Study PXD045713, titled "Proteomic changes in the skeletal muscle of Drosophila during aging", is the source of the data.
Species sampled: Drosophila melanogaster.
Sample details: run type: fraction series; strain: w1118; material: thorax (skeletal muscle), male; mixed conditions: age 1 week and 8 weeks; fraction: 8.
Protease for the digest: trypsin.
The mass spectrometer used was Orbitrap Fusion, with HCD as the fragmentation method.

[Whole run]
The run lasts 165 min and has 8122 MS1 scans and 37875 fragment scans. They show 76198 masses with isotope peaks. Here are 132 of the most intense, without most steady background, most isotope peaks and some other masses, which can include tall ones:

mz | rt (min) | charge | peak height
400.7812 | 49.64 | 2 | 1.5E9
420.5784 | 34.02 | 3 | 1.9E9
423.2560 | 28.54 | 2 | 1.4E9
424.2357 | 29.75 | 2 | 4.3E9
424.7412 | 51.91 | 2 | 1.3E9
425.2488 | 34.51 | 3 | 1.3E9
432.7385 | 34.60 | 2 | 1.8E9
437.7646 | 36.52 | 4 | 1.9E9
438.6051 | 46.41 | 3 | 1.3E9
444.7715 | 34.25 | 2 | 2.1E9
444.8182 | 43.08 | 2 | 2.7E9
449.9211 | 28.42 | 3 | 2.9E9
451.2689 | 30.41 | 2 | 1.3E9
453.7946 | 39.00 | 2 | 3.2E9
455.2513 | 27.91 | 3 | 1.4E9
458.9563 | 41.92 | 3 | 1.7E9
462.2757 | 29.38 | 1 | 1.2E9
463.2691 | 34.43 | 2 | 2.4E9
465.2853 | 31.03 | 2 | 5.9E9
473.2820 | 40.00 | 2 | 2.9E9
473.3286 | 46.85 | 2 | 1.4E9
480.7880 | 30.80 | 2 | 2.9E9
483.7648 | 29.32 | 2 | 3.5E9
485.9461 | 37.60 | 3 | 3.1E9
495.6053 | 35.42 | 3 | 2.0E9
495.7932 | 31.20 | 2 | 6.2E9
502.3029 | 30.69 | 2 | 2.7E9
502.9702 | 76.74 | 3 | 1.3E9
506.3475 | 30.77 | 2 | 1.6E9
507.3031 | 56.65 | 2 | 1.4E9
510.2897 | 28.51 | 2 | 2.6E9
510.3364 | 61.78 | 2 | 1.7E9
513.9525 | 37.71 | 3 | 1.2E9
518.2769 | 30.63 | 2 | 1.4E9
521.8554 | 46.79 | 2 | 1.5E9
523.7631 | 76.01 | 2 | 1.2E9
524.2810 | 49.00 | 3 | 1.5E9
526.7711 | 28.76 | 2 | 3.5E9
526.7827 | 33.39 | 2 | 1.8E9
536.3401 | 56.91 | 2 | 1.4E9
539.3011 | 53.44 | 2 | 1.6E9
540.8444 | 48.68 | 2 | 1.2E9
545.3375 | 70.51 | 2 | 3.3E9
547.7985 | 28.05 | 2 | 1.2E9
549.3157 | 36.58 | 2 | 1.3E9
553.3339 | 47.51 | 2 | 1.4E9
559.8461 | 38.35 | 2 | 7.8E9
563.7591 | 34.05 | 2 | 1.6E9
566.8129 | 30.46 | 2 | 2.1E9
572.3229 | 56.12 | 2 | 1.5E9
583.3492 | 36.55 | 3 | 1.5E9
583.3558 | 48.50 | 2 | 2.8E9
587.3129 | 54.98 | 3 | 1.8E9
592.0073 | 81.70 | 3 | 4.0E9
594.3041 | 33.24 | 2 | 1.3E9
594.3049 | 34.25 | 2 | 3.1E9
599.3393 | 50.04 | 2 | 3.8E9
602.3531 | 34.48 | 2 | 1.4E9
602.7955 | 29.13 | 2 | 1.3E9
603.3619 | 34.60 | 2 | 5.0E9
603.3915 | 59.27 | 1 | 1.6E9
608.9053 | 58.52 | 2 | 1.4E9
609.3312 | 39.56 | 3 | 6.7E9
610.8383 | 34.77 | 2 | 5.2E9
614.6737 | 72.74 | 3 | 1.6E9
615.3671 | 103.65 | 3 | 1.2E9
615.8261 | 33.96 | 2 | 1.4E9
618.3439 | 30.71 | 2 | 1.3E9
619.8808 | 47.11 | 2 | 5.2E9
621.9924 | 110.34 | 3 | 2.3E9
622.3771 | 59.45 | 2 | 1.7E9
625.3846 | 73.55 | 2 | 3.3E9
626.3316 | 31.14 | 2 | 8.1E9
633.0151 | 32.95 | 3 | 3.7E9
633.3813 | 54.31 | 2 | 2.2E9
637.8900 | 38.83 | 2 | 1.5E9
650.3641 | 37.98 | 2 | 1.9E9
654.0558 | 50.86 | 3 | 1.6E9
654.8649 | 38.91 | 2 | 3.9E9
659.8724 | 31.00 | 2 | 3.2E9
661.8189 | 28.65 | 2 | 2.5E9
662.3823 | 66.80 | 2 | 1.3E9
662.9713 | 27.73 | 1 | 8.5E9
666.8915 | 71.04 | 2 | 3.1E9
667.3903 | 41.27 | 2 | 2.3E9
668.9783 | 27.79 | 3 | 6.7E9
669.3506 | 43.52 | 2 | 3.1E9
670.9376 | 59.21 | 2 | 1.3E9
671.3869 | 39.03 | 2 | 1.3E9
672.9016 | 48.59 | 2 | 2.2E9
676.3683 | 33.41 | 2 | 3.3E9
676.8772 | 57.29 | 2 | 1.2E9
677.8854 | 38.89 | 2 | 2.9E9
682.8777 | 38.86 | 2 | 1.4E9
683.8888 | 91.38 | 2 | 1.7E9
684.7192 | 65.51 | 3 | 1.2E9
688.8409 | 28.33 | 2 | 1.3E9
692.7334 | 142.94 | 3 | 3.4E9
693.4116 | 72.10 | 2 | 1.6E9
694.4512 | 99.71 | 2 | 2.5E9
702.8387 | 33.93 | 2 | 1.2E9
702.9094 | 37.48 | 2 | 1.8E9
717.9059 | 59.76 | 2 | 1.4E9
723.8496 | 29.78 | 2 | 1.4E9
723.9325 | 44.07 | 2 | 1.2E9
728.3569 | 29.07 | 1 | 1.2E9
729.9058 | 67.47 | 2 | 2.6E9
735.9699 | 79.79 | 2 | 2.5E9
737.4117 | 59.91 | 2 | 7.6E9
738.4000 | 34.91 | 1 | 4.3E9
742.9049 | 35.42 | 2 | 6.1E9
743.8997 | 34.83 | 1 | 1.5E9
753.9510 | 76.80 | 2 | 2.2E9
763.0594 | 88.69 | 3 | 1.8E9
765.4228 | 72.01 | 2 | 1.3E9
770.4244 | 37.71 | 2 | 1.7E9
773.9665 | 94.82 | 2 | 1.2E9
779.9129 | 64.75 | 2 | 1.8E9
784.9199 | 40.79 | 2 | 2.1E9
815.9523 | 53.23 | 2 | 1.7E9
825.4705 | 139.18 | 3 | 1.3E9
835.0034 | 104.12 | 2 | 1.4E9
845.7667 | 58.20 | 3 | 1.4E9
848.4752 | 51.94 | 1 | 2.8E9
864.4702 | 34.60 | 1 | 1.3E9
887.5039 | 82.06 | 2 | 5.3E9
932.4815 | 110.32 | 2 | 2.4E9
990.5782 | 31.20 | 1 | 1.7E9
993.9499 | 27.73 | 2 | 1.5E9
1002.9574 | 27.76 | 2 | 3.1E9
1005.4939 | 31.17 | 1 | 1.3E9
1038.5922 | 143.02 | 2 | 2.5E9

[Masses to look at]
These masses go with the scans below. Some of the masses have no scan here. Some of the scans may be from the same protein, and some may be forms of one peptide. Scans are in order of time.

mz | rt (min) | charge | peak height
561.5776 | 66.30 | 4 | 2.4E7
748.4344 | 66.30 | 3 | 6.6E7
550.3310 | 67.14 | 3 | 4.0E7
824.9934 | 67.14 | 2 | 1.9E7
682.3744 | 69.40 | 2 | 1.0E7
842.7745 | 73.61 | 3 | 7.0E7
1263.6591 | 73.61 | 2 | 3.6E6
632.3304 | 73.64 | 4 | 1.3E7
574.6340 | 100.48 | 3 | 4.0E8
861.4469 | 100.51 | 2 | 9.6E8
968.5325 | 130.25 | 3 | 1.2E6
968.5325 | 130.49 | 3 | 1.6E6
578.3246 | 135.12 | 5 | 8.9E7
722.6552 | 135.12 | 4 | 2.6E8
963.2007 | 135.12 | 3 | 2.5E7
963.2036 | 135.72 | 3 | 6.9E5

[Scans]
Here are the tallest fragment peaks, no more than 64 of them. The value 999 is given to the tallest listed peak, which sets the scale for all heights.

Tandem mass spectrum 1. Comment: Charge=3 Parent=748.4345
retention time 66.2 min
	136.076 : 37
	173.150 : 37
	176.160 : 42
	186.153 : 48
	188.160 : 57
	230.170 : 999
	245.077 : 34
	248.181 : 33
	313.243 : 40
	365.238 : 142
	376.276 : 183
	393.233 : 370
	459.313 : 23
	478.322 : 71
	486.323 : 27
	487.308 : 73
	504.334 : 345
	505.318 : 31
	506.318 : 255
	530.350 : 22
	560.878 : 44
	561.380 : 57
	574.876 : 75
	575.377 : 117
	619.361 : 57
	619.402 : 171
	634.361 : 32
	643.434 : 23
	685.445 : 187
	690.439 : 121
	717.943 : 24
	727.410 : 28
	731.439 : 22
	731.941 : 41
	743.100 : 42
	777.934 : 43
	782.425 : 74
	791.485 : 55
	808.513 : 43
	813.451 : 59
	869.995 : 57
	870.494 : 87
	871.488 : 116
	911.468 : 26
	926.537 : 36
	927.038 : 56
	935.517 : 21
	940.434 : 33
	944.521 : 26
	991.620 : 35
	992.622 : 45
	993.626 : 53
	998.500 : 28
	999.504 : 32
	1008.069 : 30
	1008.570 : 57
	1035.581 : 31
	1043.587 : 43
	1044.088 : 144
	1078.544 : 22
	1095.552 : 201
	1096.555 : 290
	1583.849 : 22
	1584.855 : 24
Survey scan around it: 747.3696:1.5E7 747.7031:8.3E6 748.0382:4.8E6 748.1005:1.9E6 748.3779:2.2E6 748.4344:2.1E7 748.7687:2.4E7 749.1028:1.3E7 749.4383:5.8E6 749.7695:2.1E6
Interpreted peaks: immonium Y 136.076, whole tag 230.170, a1 365.238, y1 376.276, b1 393.233, internal TK[+229.1629] 459.313, a2 478.322, y2-H2O 486.323, y2-NH3 487.308, y2 504.334, b2 506.318, internal ATK[+229.1629] 530.350, b6(2+) 574.876, y3 619.361, b3 619.402, internal LATK[+229.1629] 643.434, b4 690.439, b9(2+) 731.439, y4 782.425, b5 791.485, y5 911.468, y6 998.500, y6+i 999.504, y7 1095.552
Peptide: [+229.1629]-YILATK[+229.1629]PSEYDQK[+229.1629]
Est. probability: 99%
Also possible: n/a
Source protein: long-chain-fatty-acid--CoA ligase (Fatp1, E1JHE4)

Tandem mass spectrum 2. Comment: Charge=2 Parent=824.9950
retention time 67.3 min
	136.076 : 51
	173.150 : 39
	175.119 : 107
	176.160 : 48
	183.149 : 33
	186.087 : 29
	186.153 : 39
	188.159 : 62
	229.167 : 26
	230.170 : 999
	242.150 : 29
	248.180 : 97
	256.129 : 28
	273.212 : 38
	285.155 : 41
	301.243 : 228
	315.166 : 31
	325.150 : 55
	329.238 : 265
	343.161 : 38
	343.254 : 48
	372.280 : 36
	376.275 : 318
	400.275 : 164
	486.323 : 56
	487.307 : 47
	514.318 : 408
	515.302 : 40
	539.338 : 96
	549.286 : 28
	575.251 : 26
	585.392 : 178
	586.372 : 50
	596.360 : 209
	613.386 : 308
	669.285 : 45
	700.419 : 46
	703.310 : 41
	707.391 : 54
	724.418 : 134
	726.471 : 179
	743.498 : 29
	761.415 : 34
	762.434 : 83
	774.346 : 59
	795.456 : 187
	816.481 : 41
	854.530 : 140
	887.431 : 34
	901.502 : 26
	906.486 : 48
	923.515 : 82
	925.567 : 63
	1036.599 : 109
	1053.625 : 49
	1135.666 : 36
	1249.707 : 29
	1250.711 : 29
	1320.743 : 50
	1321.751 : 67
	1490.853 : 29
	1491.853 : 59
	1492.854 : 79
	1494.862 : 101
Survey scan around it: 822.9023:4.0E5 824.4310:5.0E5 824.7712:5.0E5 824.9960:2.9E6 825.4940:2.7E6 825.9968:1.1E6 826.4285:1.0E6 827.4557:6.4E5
Interpreted peaks: immonium Y 136.076, internal AN 186.087, whole tag 230.170, internal LQ 242.150, internal ANV 285.155, a1 301.243, b1 329.238, a2 372.280, y1 376.275, b2 400.275, a3 486.323, b3 514.318, y2 539.338, a4 585.392, y3 596.360, b4 613.386, y4-NH3 707.391, y4 724.418, b5 726.471, y5 795.456, precursor-NH3(2+) 816.481, b6 854.530, y6-NH3 906.486, y6 923.515, b7 925.567, y7 1036.599, b8 1053.625, y8 1135.666, y9 1249.707, y9+i 1250.711, y10 1320.743, y10+i 1321.751
Peptide: [+229.1629]-VANVLQAQGYK[+229.1629]
Est. probability: 99%
Also possible: n/a
Source protein: long-chain-fatty-acid--CoA ligase (Fatp1, E1JHE4)

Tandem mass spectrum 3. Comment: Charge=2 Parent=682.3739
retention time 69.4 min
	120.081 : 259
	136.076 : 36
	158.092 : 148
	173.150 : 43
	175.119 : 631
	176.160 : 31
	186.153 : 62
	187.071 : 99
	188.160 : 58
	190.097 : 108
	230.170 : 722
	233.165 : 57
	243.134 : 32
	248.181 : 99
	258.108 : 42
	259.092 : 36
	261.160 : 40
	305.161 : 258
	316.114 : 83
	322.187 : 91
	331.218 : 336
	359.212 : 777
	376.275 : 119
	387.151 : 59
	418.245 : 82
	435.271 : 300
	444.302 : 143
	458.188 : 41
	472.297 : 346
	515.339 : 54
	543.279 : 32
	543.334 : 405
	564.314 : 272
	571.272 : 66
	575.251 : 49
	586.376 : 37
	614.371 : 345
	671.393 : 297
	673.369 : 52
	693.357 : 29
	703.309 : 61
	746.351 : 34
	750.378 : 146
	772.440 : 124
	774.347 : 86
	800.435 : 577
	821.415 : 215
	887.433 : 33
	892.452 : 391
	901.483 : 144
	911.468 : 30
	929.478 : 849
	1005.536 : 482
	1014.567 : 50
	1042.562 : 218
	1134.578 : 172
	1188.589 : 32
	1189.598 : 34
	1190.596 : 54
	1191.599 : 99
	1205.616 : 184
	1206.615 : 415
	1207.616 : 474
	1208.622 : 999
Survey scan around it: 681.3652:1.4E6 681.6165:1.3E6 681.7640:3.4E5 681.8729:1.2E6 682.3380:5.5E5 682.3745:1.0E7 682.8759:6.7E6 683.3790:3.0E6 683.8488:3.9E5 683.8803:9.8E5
Interpreted peaks: immonium F 120.081, y1-NH3 158.092, y1 175.119, internal GE 187.071, whole tag 230.170, internal LF-CO 233.165, internal EL 243.134, internal AGE 258.108, internal EE 259.092, internal LF 261.160, y2-NH3 305.161, internal GEE 316.114, y2 322.187, a1 331.218, b1 359.212, internal AGEE 387.151, y3-NH3 418.245, y3 435.271, a2 444.302, b2 472.297, a3 515.339, b3 543.334, y4 564.314, a4 586.376, b4 614.371, b5 671.393, precursor-H2O(2+) 673.369, y5 693.357, y6 750.378, a6 772.440, b6 800.435, y7 821.415, y8 892.452, a7 901.483, b7-H2O 911.468, b7 929.478, y9 1005.536, a8 1014.567, b8 1042.562
Peptide: [+229.1629]-EIAAGEELFR
Est. probability: 99%
Also possible: n/a
Source protein: SET domain-containing protein SmydA-8, isoform B (SmydA-8, P83501)

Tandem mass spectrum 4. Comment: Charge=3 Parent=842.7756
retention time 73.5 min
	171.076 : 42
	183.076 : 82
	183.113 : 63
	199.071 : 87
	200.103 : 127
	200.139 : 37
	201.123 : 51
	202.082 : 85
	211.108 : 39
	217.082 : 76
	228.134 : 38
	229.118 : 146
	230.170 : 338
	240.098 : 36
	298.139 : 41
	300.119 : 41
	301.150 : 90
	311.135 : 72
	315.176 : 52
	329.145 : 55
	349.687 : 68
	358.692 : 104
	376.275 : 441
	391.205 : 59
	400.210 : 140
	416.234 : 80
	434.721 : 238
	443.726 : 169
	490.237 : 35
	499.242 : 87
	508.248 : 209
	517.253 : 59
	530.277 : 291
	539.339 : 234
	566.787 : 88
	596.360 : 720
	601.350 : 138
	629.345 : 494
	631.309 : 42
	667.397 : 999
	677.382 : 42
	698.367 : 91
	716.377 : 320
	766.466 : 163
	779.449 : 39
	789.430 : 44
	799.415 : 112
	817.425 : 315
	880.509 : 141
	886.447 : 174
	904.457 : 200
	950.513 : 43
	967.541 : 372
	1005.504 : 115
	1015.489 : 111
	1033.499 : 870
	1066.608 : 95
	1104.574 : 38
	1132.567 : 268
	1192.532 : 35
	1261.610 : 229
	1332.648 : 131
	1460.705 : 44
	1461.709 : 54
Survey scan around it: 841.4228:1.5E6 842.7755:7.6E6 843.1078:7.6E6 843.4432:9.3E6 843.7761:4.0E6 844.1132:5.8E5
Interpreted peaks: internal SE-H2O 199.071, internal AQ 200.103, internal QV-CO 200.139, internal EV-CO 201.123, internal SN 202.082, internal EV-H2O 211.108, internal SE 217.082, internal QV 228.134, internal EV 229.118, whole tag 230.170, internal NVS 301.150, internal EAQ-H2O 311.135, internal EAQ 329.145, y1 376.275, b2 416.234, b3 530.277, y2 539.339, y3 596.360, a4 601.350, b4 629.345, y4 667.397, b5-H2O 698.367, b5 716.377, y5 766.466, a6 789.430, b6-H2O 799.415, b6 817.425, y6 880.509, b7-H2O 886.447, b7 904.457, y7-NH3 950.513, y7 967.541, a8 1005.504, b8-H2O 1015.489, b8 1033.499, y8 1066.608, a9 1104.574, b9 1132.567, b10 1261.610, b11 1332.648, b12 1460.705, b12+i 1461.709
Peptide: [+229.1629]-GENVSTSEVEAQVSNVAGYK[+229.1629]
Est. probability: 99%
Also possible: n/a
Source protein: long-chain-fatty-acid--CoA ligase (Fatp1, E1JHE4)

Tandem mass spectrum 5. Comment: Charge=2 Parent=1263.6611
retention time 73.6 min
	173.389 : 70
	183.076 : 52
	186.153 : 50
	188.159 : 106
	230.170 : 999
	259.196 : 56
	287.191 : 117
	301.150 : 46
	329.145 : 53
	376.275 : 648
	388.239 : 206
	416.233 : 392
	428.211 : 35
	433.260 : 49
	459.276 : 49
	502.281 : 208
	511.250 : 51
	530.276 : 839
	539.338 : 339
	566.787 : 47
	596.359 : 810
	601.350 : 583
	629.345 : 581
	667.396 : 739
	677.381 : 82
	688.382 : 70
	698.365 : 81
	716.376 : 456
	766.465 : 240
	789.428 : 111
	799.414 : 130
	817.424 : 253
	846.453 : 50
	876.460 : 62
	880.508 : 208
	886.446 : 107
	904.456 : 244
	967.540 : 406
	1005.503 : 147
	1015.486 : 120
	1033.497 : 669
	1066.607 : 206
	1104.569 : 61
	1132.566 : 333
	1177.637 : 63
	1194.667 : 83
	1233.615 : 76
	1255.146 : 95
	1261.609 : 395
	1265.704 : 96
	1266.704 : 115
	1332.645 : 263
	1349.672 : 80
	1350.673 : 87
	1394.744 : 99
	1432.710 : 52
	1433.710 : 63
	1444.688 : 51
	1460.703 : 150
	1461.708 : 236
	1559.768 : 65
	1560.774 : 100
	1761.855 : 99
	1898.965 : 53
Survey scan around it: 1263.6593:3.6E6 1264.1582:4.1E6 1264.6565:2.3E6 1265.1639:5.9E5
Same neutral mass as scan 4, at another charge and at about the same time. Recurring here: that scan's y1, y2, y3, y4, y5, y6, y7 and y8.
Interpreted peaks: whole tag 230.170, a1 259.196, b1 287.191, internal NVS 301.150, internal EAQ 329.145, y1 376.275, a2 388.239, b2 416.233, internal VEAQ 428.211, a3 502.281, b3 530.276, y2 539.338, y3 596.359, a4 601.350, b4 629.345, y4 667.396, a5 688.382, b5-H2O 698.365, b5 716.376, y5 766.465, a6 789.428, b6-H2O 799.414, b6 817.424, a7 876.460, y6 880.508, b7-H2O 886.446, b7 904.456, y7 967.540, a8 1005.503, b8-H2O 1015.486, b8 1033.497, y8 1066.607, a9 1104.569, b9 1132.566, y9-NH3 1177.637, y9 1194.667, a10 1233.615, precursor-NH3(2+) 1255.146, b10 1261.609, y10 1265.704, y10+i 1266.704, b11 1332.645, y11 1394.744, a12 1432.710, a12+i 1433.710, b12 1460.703, b12+i 1461.708, b13 1559.768, b13+i 1560.774
Peptide: [+229.1629]-GENVSTSEVEAQVSNVAGYK[+229.1629]
Est. probability: 99%
Also possible: n/a
Source protein: long-chain-fatty-acid--CoA ligase (Fatp1, E1JHE4)

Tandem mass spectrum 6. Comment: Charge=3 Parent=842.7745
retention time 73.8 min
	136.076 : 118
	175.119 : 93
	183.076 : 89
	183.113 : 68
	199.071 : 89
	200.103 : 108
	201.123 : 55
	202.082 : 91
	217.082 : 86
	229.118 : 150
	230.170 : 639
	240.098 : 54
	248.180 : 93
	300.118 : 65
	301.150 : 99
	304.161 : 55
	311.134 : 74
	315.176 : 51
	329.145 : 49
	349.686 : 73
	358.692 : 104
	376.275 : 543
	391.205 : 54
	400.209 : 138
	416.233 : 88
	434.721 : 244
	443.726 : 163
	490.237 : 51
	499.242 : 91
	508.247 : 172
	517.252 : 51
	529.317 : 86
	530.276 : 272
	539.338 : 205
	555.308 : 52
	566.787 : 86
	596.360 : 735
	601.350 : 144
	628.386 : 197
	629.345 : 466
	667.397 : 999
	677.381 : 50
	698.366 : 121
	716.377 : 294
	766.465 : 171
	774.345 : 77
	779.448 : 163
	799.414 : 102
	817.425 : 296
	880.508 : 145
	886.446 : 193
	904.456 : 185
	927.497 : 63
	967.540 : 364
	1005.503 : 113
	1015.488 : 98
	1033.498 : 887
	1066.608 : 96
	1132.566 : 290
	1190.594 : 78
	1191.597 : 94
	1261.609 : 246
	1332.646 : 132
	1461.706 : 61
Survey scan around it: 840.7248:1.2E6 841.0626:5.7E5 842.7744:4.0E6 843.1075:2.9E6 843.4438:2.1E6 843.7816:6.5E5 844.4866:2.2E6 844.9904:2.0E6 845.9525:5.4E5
The same precursor as scan 4 and at about the same time. The peaks in common include scan 4's y1, y2, y3, y4, y5, y6, y7 and y8.
Interpreted peaks: immonium Y 136.076, internal SE-H2O 199.071, internal AQ 200.103, internal EV-CO 201.123, internal SN 202.082, internal SE 217.082, internal EV 229.118, whole tag 230.170, internal NVS 301.150, internal EAQ-H2O 311.134, internal EAQ 329.145, y1 376.275, b2 416.233, b3 530.276, y2 539.338, y3 596.360, a4 601.350, b4 629.345, y4 667.397, b5-H2O 698.366, b5 716.377, y5 766.465, b6-H2O 799.414, b6 817.425, y6 880.508, b7-H2O 886.446, b7 904.456, y7 967.540, a8 1005.503, b8-H2O 1015.488, b8 1033.498, y8 1066.608, b9 1132.566, b10 1261.609, b11 1332.646
Peptide: [+229.1629]-GENVSTSEVEAQVSNVAGYK[+229.1629]
Est. probability: 99%
Also possible: n/a
Source protein: long-chain-fatty-acid--CoA ligase (Fatp1, E1JHE4)

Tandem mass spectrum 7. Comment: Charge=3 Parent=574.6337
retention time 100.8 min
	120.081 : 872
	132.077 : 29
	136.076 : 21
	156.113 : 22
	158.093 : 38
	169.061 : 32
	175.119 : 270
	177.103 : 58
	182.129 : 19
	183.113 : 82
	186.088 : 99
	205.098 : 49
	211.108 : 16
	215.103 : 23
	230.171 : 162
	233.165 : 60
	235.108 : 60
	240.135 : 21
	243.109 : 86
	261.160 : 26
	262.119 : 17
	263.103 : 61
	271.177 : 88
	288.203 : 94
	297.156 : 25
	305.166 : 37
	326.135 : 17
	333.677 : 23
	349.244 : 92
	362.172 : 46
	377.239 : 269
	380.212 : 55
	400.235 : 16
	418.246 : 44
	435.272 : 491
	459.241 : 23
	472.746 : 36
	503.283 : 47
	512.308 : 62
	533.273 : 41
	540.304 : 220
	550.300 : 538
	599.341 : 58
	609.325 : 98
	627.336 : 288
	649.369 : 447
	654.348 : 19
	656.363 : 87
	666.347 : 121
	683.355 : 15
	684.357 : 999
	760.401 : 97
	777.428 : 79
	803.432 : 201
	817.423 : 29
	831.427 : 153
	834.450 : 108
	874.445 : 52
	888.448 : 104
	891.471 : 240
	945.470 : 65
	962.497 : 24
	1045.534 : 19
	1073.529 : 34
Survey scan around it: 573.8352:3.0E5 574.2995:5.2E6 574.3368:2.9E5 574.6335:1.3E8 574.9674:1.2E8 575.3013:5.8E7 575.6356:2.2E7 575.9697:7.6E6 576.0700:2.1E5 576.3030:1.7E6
Interpreted peaks: immonium F 120.081, immonium Y 136.076, y1-NH3 158.093, y1 175.119, internal GF-CO 177.103, internal GQ 186.088, internal GF 205.098, internal VD 215.103, whole tag 230.171, internal FI-CO 233.165, internal DF-CO 235.108, internal GGQ 243.109, internal FI 261.160, internal GFG 262.119, internal DF 263.103, y2-NH3 271.177, y2 288.203, a1 349.244, internal VDF 362.172, b1 377.239, y6-H2O(2+) 380.212, y3-NH3 418.246, y3 435.272, a2 512.308, y4-NH3 533.273, b2 540.304, y4 550.300, a3 599.341, b3-H2O 609.325, b3 627.336, y5 649.369, a4 656.363, b4-H2O 666.347, b4 684.357, y6-NH3 760.401, y6 777.428, a5 803.432, y7-NH3 817.423, b5 831.427, y7 834.450, y8-NH3 874.445, b6 888.448, y8 891.471, b7 945.470, a8 1045.534, b8 1073.529
Peptide: [+229.1629]-FYSGFGGQVDFIR
Est. probability: 99%
Also possible: n/a
Source protein: GM14349p (anon-WO0153538.36, Q9VAC1)

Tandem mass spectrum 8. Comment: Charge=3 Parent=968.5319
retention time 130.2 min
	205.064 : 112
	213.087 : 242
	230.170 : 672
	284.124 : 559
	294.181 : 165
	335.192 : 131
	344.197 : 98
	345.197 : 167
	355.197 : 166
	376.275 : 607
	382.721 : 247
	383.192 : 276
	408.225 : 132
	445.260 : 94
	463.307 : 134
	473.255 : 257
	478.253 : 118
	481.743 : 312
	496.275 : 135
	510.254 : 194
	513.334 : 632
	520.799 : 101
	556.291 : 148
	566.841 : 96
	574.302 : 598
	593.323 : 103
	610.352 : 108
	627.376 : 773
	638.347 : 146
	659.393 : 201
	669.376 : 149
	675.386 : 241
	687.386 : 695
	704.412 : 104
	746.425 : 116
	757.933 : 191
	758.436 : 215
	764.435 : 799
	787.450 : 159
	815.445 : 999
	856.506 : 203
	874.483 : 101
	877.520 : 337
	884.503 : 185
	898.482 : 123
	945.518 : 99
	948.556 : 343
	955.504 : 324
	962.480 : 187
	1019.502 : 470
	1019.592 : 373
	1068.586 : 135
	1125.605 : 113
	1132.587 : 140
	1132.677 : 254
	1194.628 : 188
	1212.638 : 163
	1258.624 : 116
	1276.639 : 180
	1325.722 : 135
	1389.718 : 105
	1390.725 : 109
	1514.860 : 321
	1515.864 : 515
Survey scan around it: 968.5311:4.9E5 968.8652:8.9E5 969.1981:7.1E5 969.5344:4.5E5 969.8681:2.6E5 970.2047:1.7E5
Interpreted peaks: internal M[+15.9949]G 205.064, internal PD 213.087, whole tag 230.170, internal PDA 284.124, b1 345.197, internal GSIP 355.197, y1 376.275, y4(2+) 382.721, internal PDAV 383.192, a3 445.260, b3 473.255, internal PDAVL 496.275, y2 513.334, b4-H2O 556.291, y8(2+) 566.841, b4 574.302, y3-NH3 610.352, y3 627.376, a5 659.393, b5-H2O 669.376, b5 687.386, y4-H2O 746.425, y12(2+) 757.933, y12(2+)+i 758.436, y4 764.435, a6 787.450, b6 815.445, y5 877.520, b7-CH4SO 898.482, y6 948.556, b8-CH4SO 955.504, b7 962.480, b8 1019.502, y7 1019.592, b9-CH4SO 1068.586, b10-CH4SO 1125.605, b9 1132.587, y8 1132.677, b11-CH4SO 1212.638, b11-H2O 1258.624, b11 1276.639, b12-CH4SO 1325.722, b12 1389.718, b12+i 1390.725, y12 1514.860, y12+i 1515.864
Peptide: [+229.1629]-DGATLQM[+15.9949]GIGSIPDAVLAALHNHK[+229.1629]
Est. probability: 99%
Also possible: n/a
Source protein: GM14349p (anon-WO0153538.36, Q9VAC1)

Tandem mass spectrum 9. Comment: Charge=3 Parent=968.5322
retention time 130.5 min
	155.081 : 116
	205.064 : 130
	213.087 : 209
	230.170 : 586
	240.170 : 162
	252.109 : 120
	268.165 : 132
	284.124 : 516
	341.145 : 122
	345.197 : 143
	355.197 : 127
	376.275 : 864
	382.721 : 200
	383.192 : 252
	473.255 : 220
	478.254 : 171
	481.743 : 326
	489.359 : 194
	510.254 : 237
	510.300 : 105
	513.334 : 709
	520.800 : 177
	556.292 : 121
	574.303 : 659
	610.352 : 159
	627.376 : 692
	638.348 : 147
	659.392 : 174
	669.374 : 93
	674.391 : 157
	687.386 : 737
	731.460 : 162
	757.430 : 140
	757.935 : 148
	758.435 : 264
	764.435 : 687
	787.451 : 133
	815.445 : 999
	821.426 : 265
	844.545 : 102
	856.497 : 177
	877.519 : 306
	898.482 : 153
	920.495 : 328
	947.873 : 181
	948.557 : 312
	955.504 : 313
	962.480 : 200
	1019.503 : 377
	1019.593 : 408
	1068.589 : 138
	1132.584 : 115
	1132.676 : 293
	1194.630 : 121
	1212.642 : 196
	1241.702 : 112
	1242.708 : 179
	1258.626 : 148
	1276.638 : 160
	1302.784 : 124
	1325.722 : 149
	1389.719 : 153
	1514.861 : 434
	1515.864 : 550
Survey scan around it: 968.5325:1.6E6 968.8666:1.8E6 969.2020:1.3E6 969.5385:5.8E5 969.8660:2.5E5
Same precursor as scan 8 and at about the same time. Recurring here: scan 8's y4, y4(2+), y5, y6, y7, y8, y12 and y12(2+).
Interpreted peaks: internal M[+15.9949]G 205.064, internal PD 213.087, whole tag 230.170, internal HN 252.109, internal PDA 284.124, b1 345.197, internal GSIP 355.197, y1 376.275, y4(2+) 382.721, internal PDAV 383.192, b3 473.255, y7(2+) 510.300, y2 513.334, b4-H2O 556.292, b4 574.303, y3-NH3 610.352, y3 627.376, a5 659.392, b5-H2O 669.374, b5 687.386, y12(2+) 757.935, y12(2+)+i 758.435, y4 764.435, a6 787.451, b6 815.445, y5 877.519, b7-CH4SO 898.482, y6 948.557, b8-CH4SO 955.504, b7 962.480, b8 1019.503, y7 1019.593, b9-CH4SO 1068.589, b9 1132.584, y8 1132.676, b11-CH4SO 1212.642, b11-H2O 1258.626, b11 1276.638, y10 1302.784, b12-CH4SO 1325.722, b12 1389.719, y12 1514.861, y12+i 1515.864
Peptide: [+229.1629]-DGATLQM[+15.9949]GIGSIPDAVLAALHNHK[+229.1629]
Est. probability: 99%
Also possible: n/a
Source protein: GM14349p (anon-WO0153538.36, Q9VAC1)

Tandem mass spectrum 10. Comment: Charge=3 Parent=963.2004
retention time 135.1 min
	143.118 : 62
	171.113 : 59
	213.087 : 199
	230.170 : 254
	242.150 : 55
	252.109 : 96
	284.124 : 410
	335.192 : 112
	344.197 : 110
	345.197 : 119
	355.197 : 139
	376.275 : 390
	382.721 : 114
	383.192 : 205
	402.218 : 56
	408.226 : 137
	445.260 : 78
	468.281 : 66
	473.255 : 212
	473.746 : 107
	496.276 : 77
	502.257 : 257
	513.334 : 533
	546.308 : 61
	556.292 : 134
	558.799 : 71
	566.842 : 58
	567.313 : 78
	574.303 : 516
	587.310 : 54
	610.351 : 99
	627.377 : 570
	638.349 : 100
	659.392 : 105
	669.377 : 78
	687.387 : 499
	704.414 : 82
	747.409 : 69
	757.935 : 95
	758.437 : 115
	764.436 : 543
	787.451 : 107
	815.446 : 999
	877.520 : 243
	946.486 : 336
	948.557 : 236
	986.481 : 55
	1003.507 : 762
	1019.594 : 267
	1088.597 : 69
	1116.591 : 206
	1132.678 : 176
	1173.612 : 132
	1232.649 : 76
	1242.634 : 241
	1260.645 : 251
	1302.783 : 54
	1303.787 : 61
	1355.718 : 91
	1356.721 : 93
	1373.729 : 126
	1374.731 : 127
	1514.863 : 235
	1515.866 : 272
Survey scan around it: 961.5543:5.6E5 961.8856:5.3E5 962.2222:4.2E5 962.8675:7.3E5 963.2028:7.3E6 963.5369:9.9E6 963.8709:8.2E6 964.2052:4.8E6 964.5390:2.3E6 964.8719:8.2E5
Against scan 8, this peptide measures about 15.99 Da lighter. The peaks in common include scan 8's y4(2+), y5, y6, y7, y8, y8(2+), y12 and y12(2+). Shifted by that mass: scan 8's b7 to 946.486, b8 to 1003.507, b9 to 1116.591, b11 to 1260.645, b12 to 1373.729.
Interpreted peaks: internal GI-CO 143.118, internal GI 171.113, internal PD 213.087, whole tag 230.170, internal LQ 242.150, internal HN 252.109, internal PDA 284.124, b1 345.197, internal GSIP 355.197, y1 376.275, y4(2+) 382.721, internal PDAV 383.192, b2 402.218, a3 445.260, b3 473.255, internal PDAVL 496.276, y2 513.334, a4 546.308, b4-H2O 556.292, y8(2+) 566.842, internal PDAVLA 567.313, b4 574.303, y3-NH3 610.351, y3 627.377, a5 659.392, b5-H2O 669.377, b5 687.387, y4-NH3 747.409, y12(2+) 757.935, y12(2+)+i 758.437, y4 764.436, a6 787.451, b6 815.446, y5 877.520, b7 946.486, y6 948.557, b8-NH3 986.481, b8 1003.507, y7 1019.594, a9 1088.597, b9 1116.591, y8 1132.678, b10 1173.612, a11 1232.649, b11-H2O 1242.634, b11 1260.645, y10 1302.783, y10+i 1303.787, b12-H2O 1355.718, b12-H2O+i 1356.721, b12 1373.729, b12+i 1374.731, y12 1514.863, y12+i 1515.866
Peptide: [+229.1629]-DGATLQMGIGSIPDAVLAALHNHK[+229.1629]
Est. probability: 99%
Also possible: n/a
Source protein: GM14349p (anon-WO0153538.36, Q9VAC1)

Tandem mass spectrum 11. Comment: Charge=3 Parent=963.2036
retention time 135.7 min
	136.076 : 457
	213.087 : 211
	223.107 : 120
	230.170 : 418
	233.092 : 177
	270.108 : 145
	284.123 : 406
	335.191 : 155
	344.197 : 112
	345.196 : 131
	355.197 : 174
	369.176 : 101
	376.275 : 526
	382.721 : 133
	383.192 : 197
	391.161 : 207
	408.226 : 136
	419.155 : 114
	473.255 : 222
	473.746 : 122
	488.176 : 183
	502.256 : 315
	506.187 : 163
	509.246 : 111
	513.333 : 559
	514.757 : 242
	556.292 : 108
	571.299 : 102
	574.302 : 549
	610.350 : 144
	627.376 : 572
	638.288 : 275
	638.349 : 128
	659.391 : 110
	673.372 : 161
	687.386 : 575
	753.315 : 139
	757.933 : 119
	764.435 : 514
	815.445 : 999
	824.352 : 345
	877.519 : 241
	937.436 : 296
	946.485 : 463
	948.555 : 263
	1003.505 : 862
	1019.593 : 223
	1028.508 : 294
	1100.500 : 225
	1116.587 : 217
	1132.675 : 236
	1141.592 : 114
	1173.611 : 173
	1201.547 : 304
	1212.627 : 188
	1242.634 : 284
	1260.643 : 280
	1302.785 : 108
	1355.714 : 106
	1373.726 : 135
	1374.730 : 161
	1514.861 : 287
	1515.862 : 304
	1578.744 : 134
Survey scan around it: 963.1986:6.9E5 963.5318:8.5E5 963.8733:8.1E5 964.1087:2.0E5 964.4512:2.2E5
The same precursor as scan 10. Recurring here: scan 10's y4(2+), y5, y6, y7, y8, y10, y12 and y12(2+).
Interpreted peaks: internal PD 213.087, whole tag 230.170, internal PDA 284.123, b1 345.196, internal GSIP 355.197, y1 376.275, y4(2+) 382.721, internal PDAV 383.192, b3 473.255, y2 513.333, b4-H2O 556.292, b4 574.302, y3-NH3 610.350, y3 627.376, a5 659.391, b5 687.386, y12(2+) 757.933, y4 764.435, b6 815.445, y5 877.519, b7 946.485, y6 948.555, b8 1003.505, y7 1019.593, b9 1116.587, y8 1132.675, b10 1173.611, b11-H2O 1242.634, b11 1260.643, y10 1302.785, b12-H2O 1355.714, b12 1373.726, b12+i 1374.730, y12 1514.861, y12+i 1515.862
Peptide: [+229.1629]-DGATLQMGIGSIPDAVLAALHNHK[+229.1629]
Est. probability: 99%
Also possible: n/a
Source protein: GM14349p (anon-WO0153538.36, Q9VAC1)

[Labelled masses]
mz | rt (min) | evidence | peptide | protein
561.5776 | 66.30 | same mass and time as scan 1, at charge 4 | [+229.1629]-YILATK[+229.1629]PSEYDQK[+229.1629] | Fatp1
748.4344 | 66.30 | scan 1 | [+229.1629]-YILATK[+229.1629]PSEYDQK[+229.1629] | Fatp1
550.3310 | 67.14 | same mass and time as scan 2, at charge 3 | [+229.1629]-VANVLQAQGYK[+229.1629] | Fatp1
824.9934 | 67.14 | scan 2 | [+229.1629]-VANVLQAQGYK[+229.1629] | Fatp1
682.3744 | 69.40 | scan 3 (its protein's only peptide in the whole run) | [+229.1629]-EIAAGEELFR | SmydA-8 (rests on one peptide)
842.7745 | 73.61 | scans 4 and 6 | [+229.1629]-GENVSTSEVEAQVSNVAGYK[+229.1629] | Fatp1
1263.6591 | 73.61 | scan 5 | [+229.1629]-GENVSTSEVEAQVSNVAGYK[+229.1629] | Fatp1
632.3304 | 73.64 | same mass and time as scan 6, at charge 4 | [+229.1629]-GENVSTSEVEAQVSNVAGYK[+229.1629] | Fatp1
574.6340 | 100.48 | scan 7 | [+229.1629]-FYSGFGGQVDFIR | GM14349p (Q9VAC1)
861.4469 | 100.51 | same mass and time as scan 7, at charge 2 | [+229.1629]-FYSGFGGQVDFIR | GM14349p (Q9VAC1)
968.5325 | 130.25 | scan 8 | [+229.1629]-DGATLQM[+15.9949]GIGSIPDAVLAALHNHK[+229.1629] | GM14349p (Q9VAC1)
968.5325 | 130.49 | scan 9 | [+229.1629]-DGATLQM[+15.9949]GIGSIPDAVLAALHNHK[+229.1629] | GM14349p (Q9VAC1)
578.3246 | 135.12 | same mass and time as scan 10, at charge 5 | [+229.1629]-DGATLQMGIGSIPDAVLAALHNHK[+229.1629] | GM14349p (Q9VAC1)
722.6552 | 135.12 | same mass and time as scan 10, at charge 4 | [+229.1629]-DGATLQMGIGSIPDAVLAALHNHK[+229.1629] | GM14349p (Q9VAC1)
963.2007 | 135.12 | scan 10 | [+229.1629]-DGATLQMGIGSIPDAVLAALHNHK[+229.1629] | GM14349p (Q9VAC1)
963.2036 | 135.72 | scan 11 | [+229.1629]-DGATLQMGIGSIPDAVLAALHNHK[+229.1629] | GM14349p (Q9VAC1)

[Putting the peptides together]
- Scans 1, 2, 4, 5 and 6: 3 peptides of long-chain-fatty-acid--CoA ligase (Fatp1, E1JHE4). These scans cover residues 214-224, 444-456 and 617-636 of its 746 residues.
- Scans 7, 8, 9, 10 and 11: 2 peptides of GM14349p (anon-WO0153538.36, Q9VAC1). These scans cover residues 248-271 and 370-382 of its 477 residues.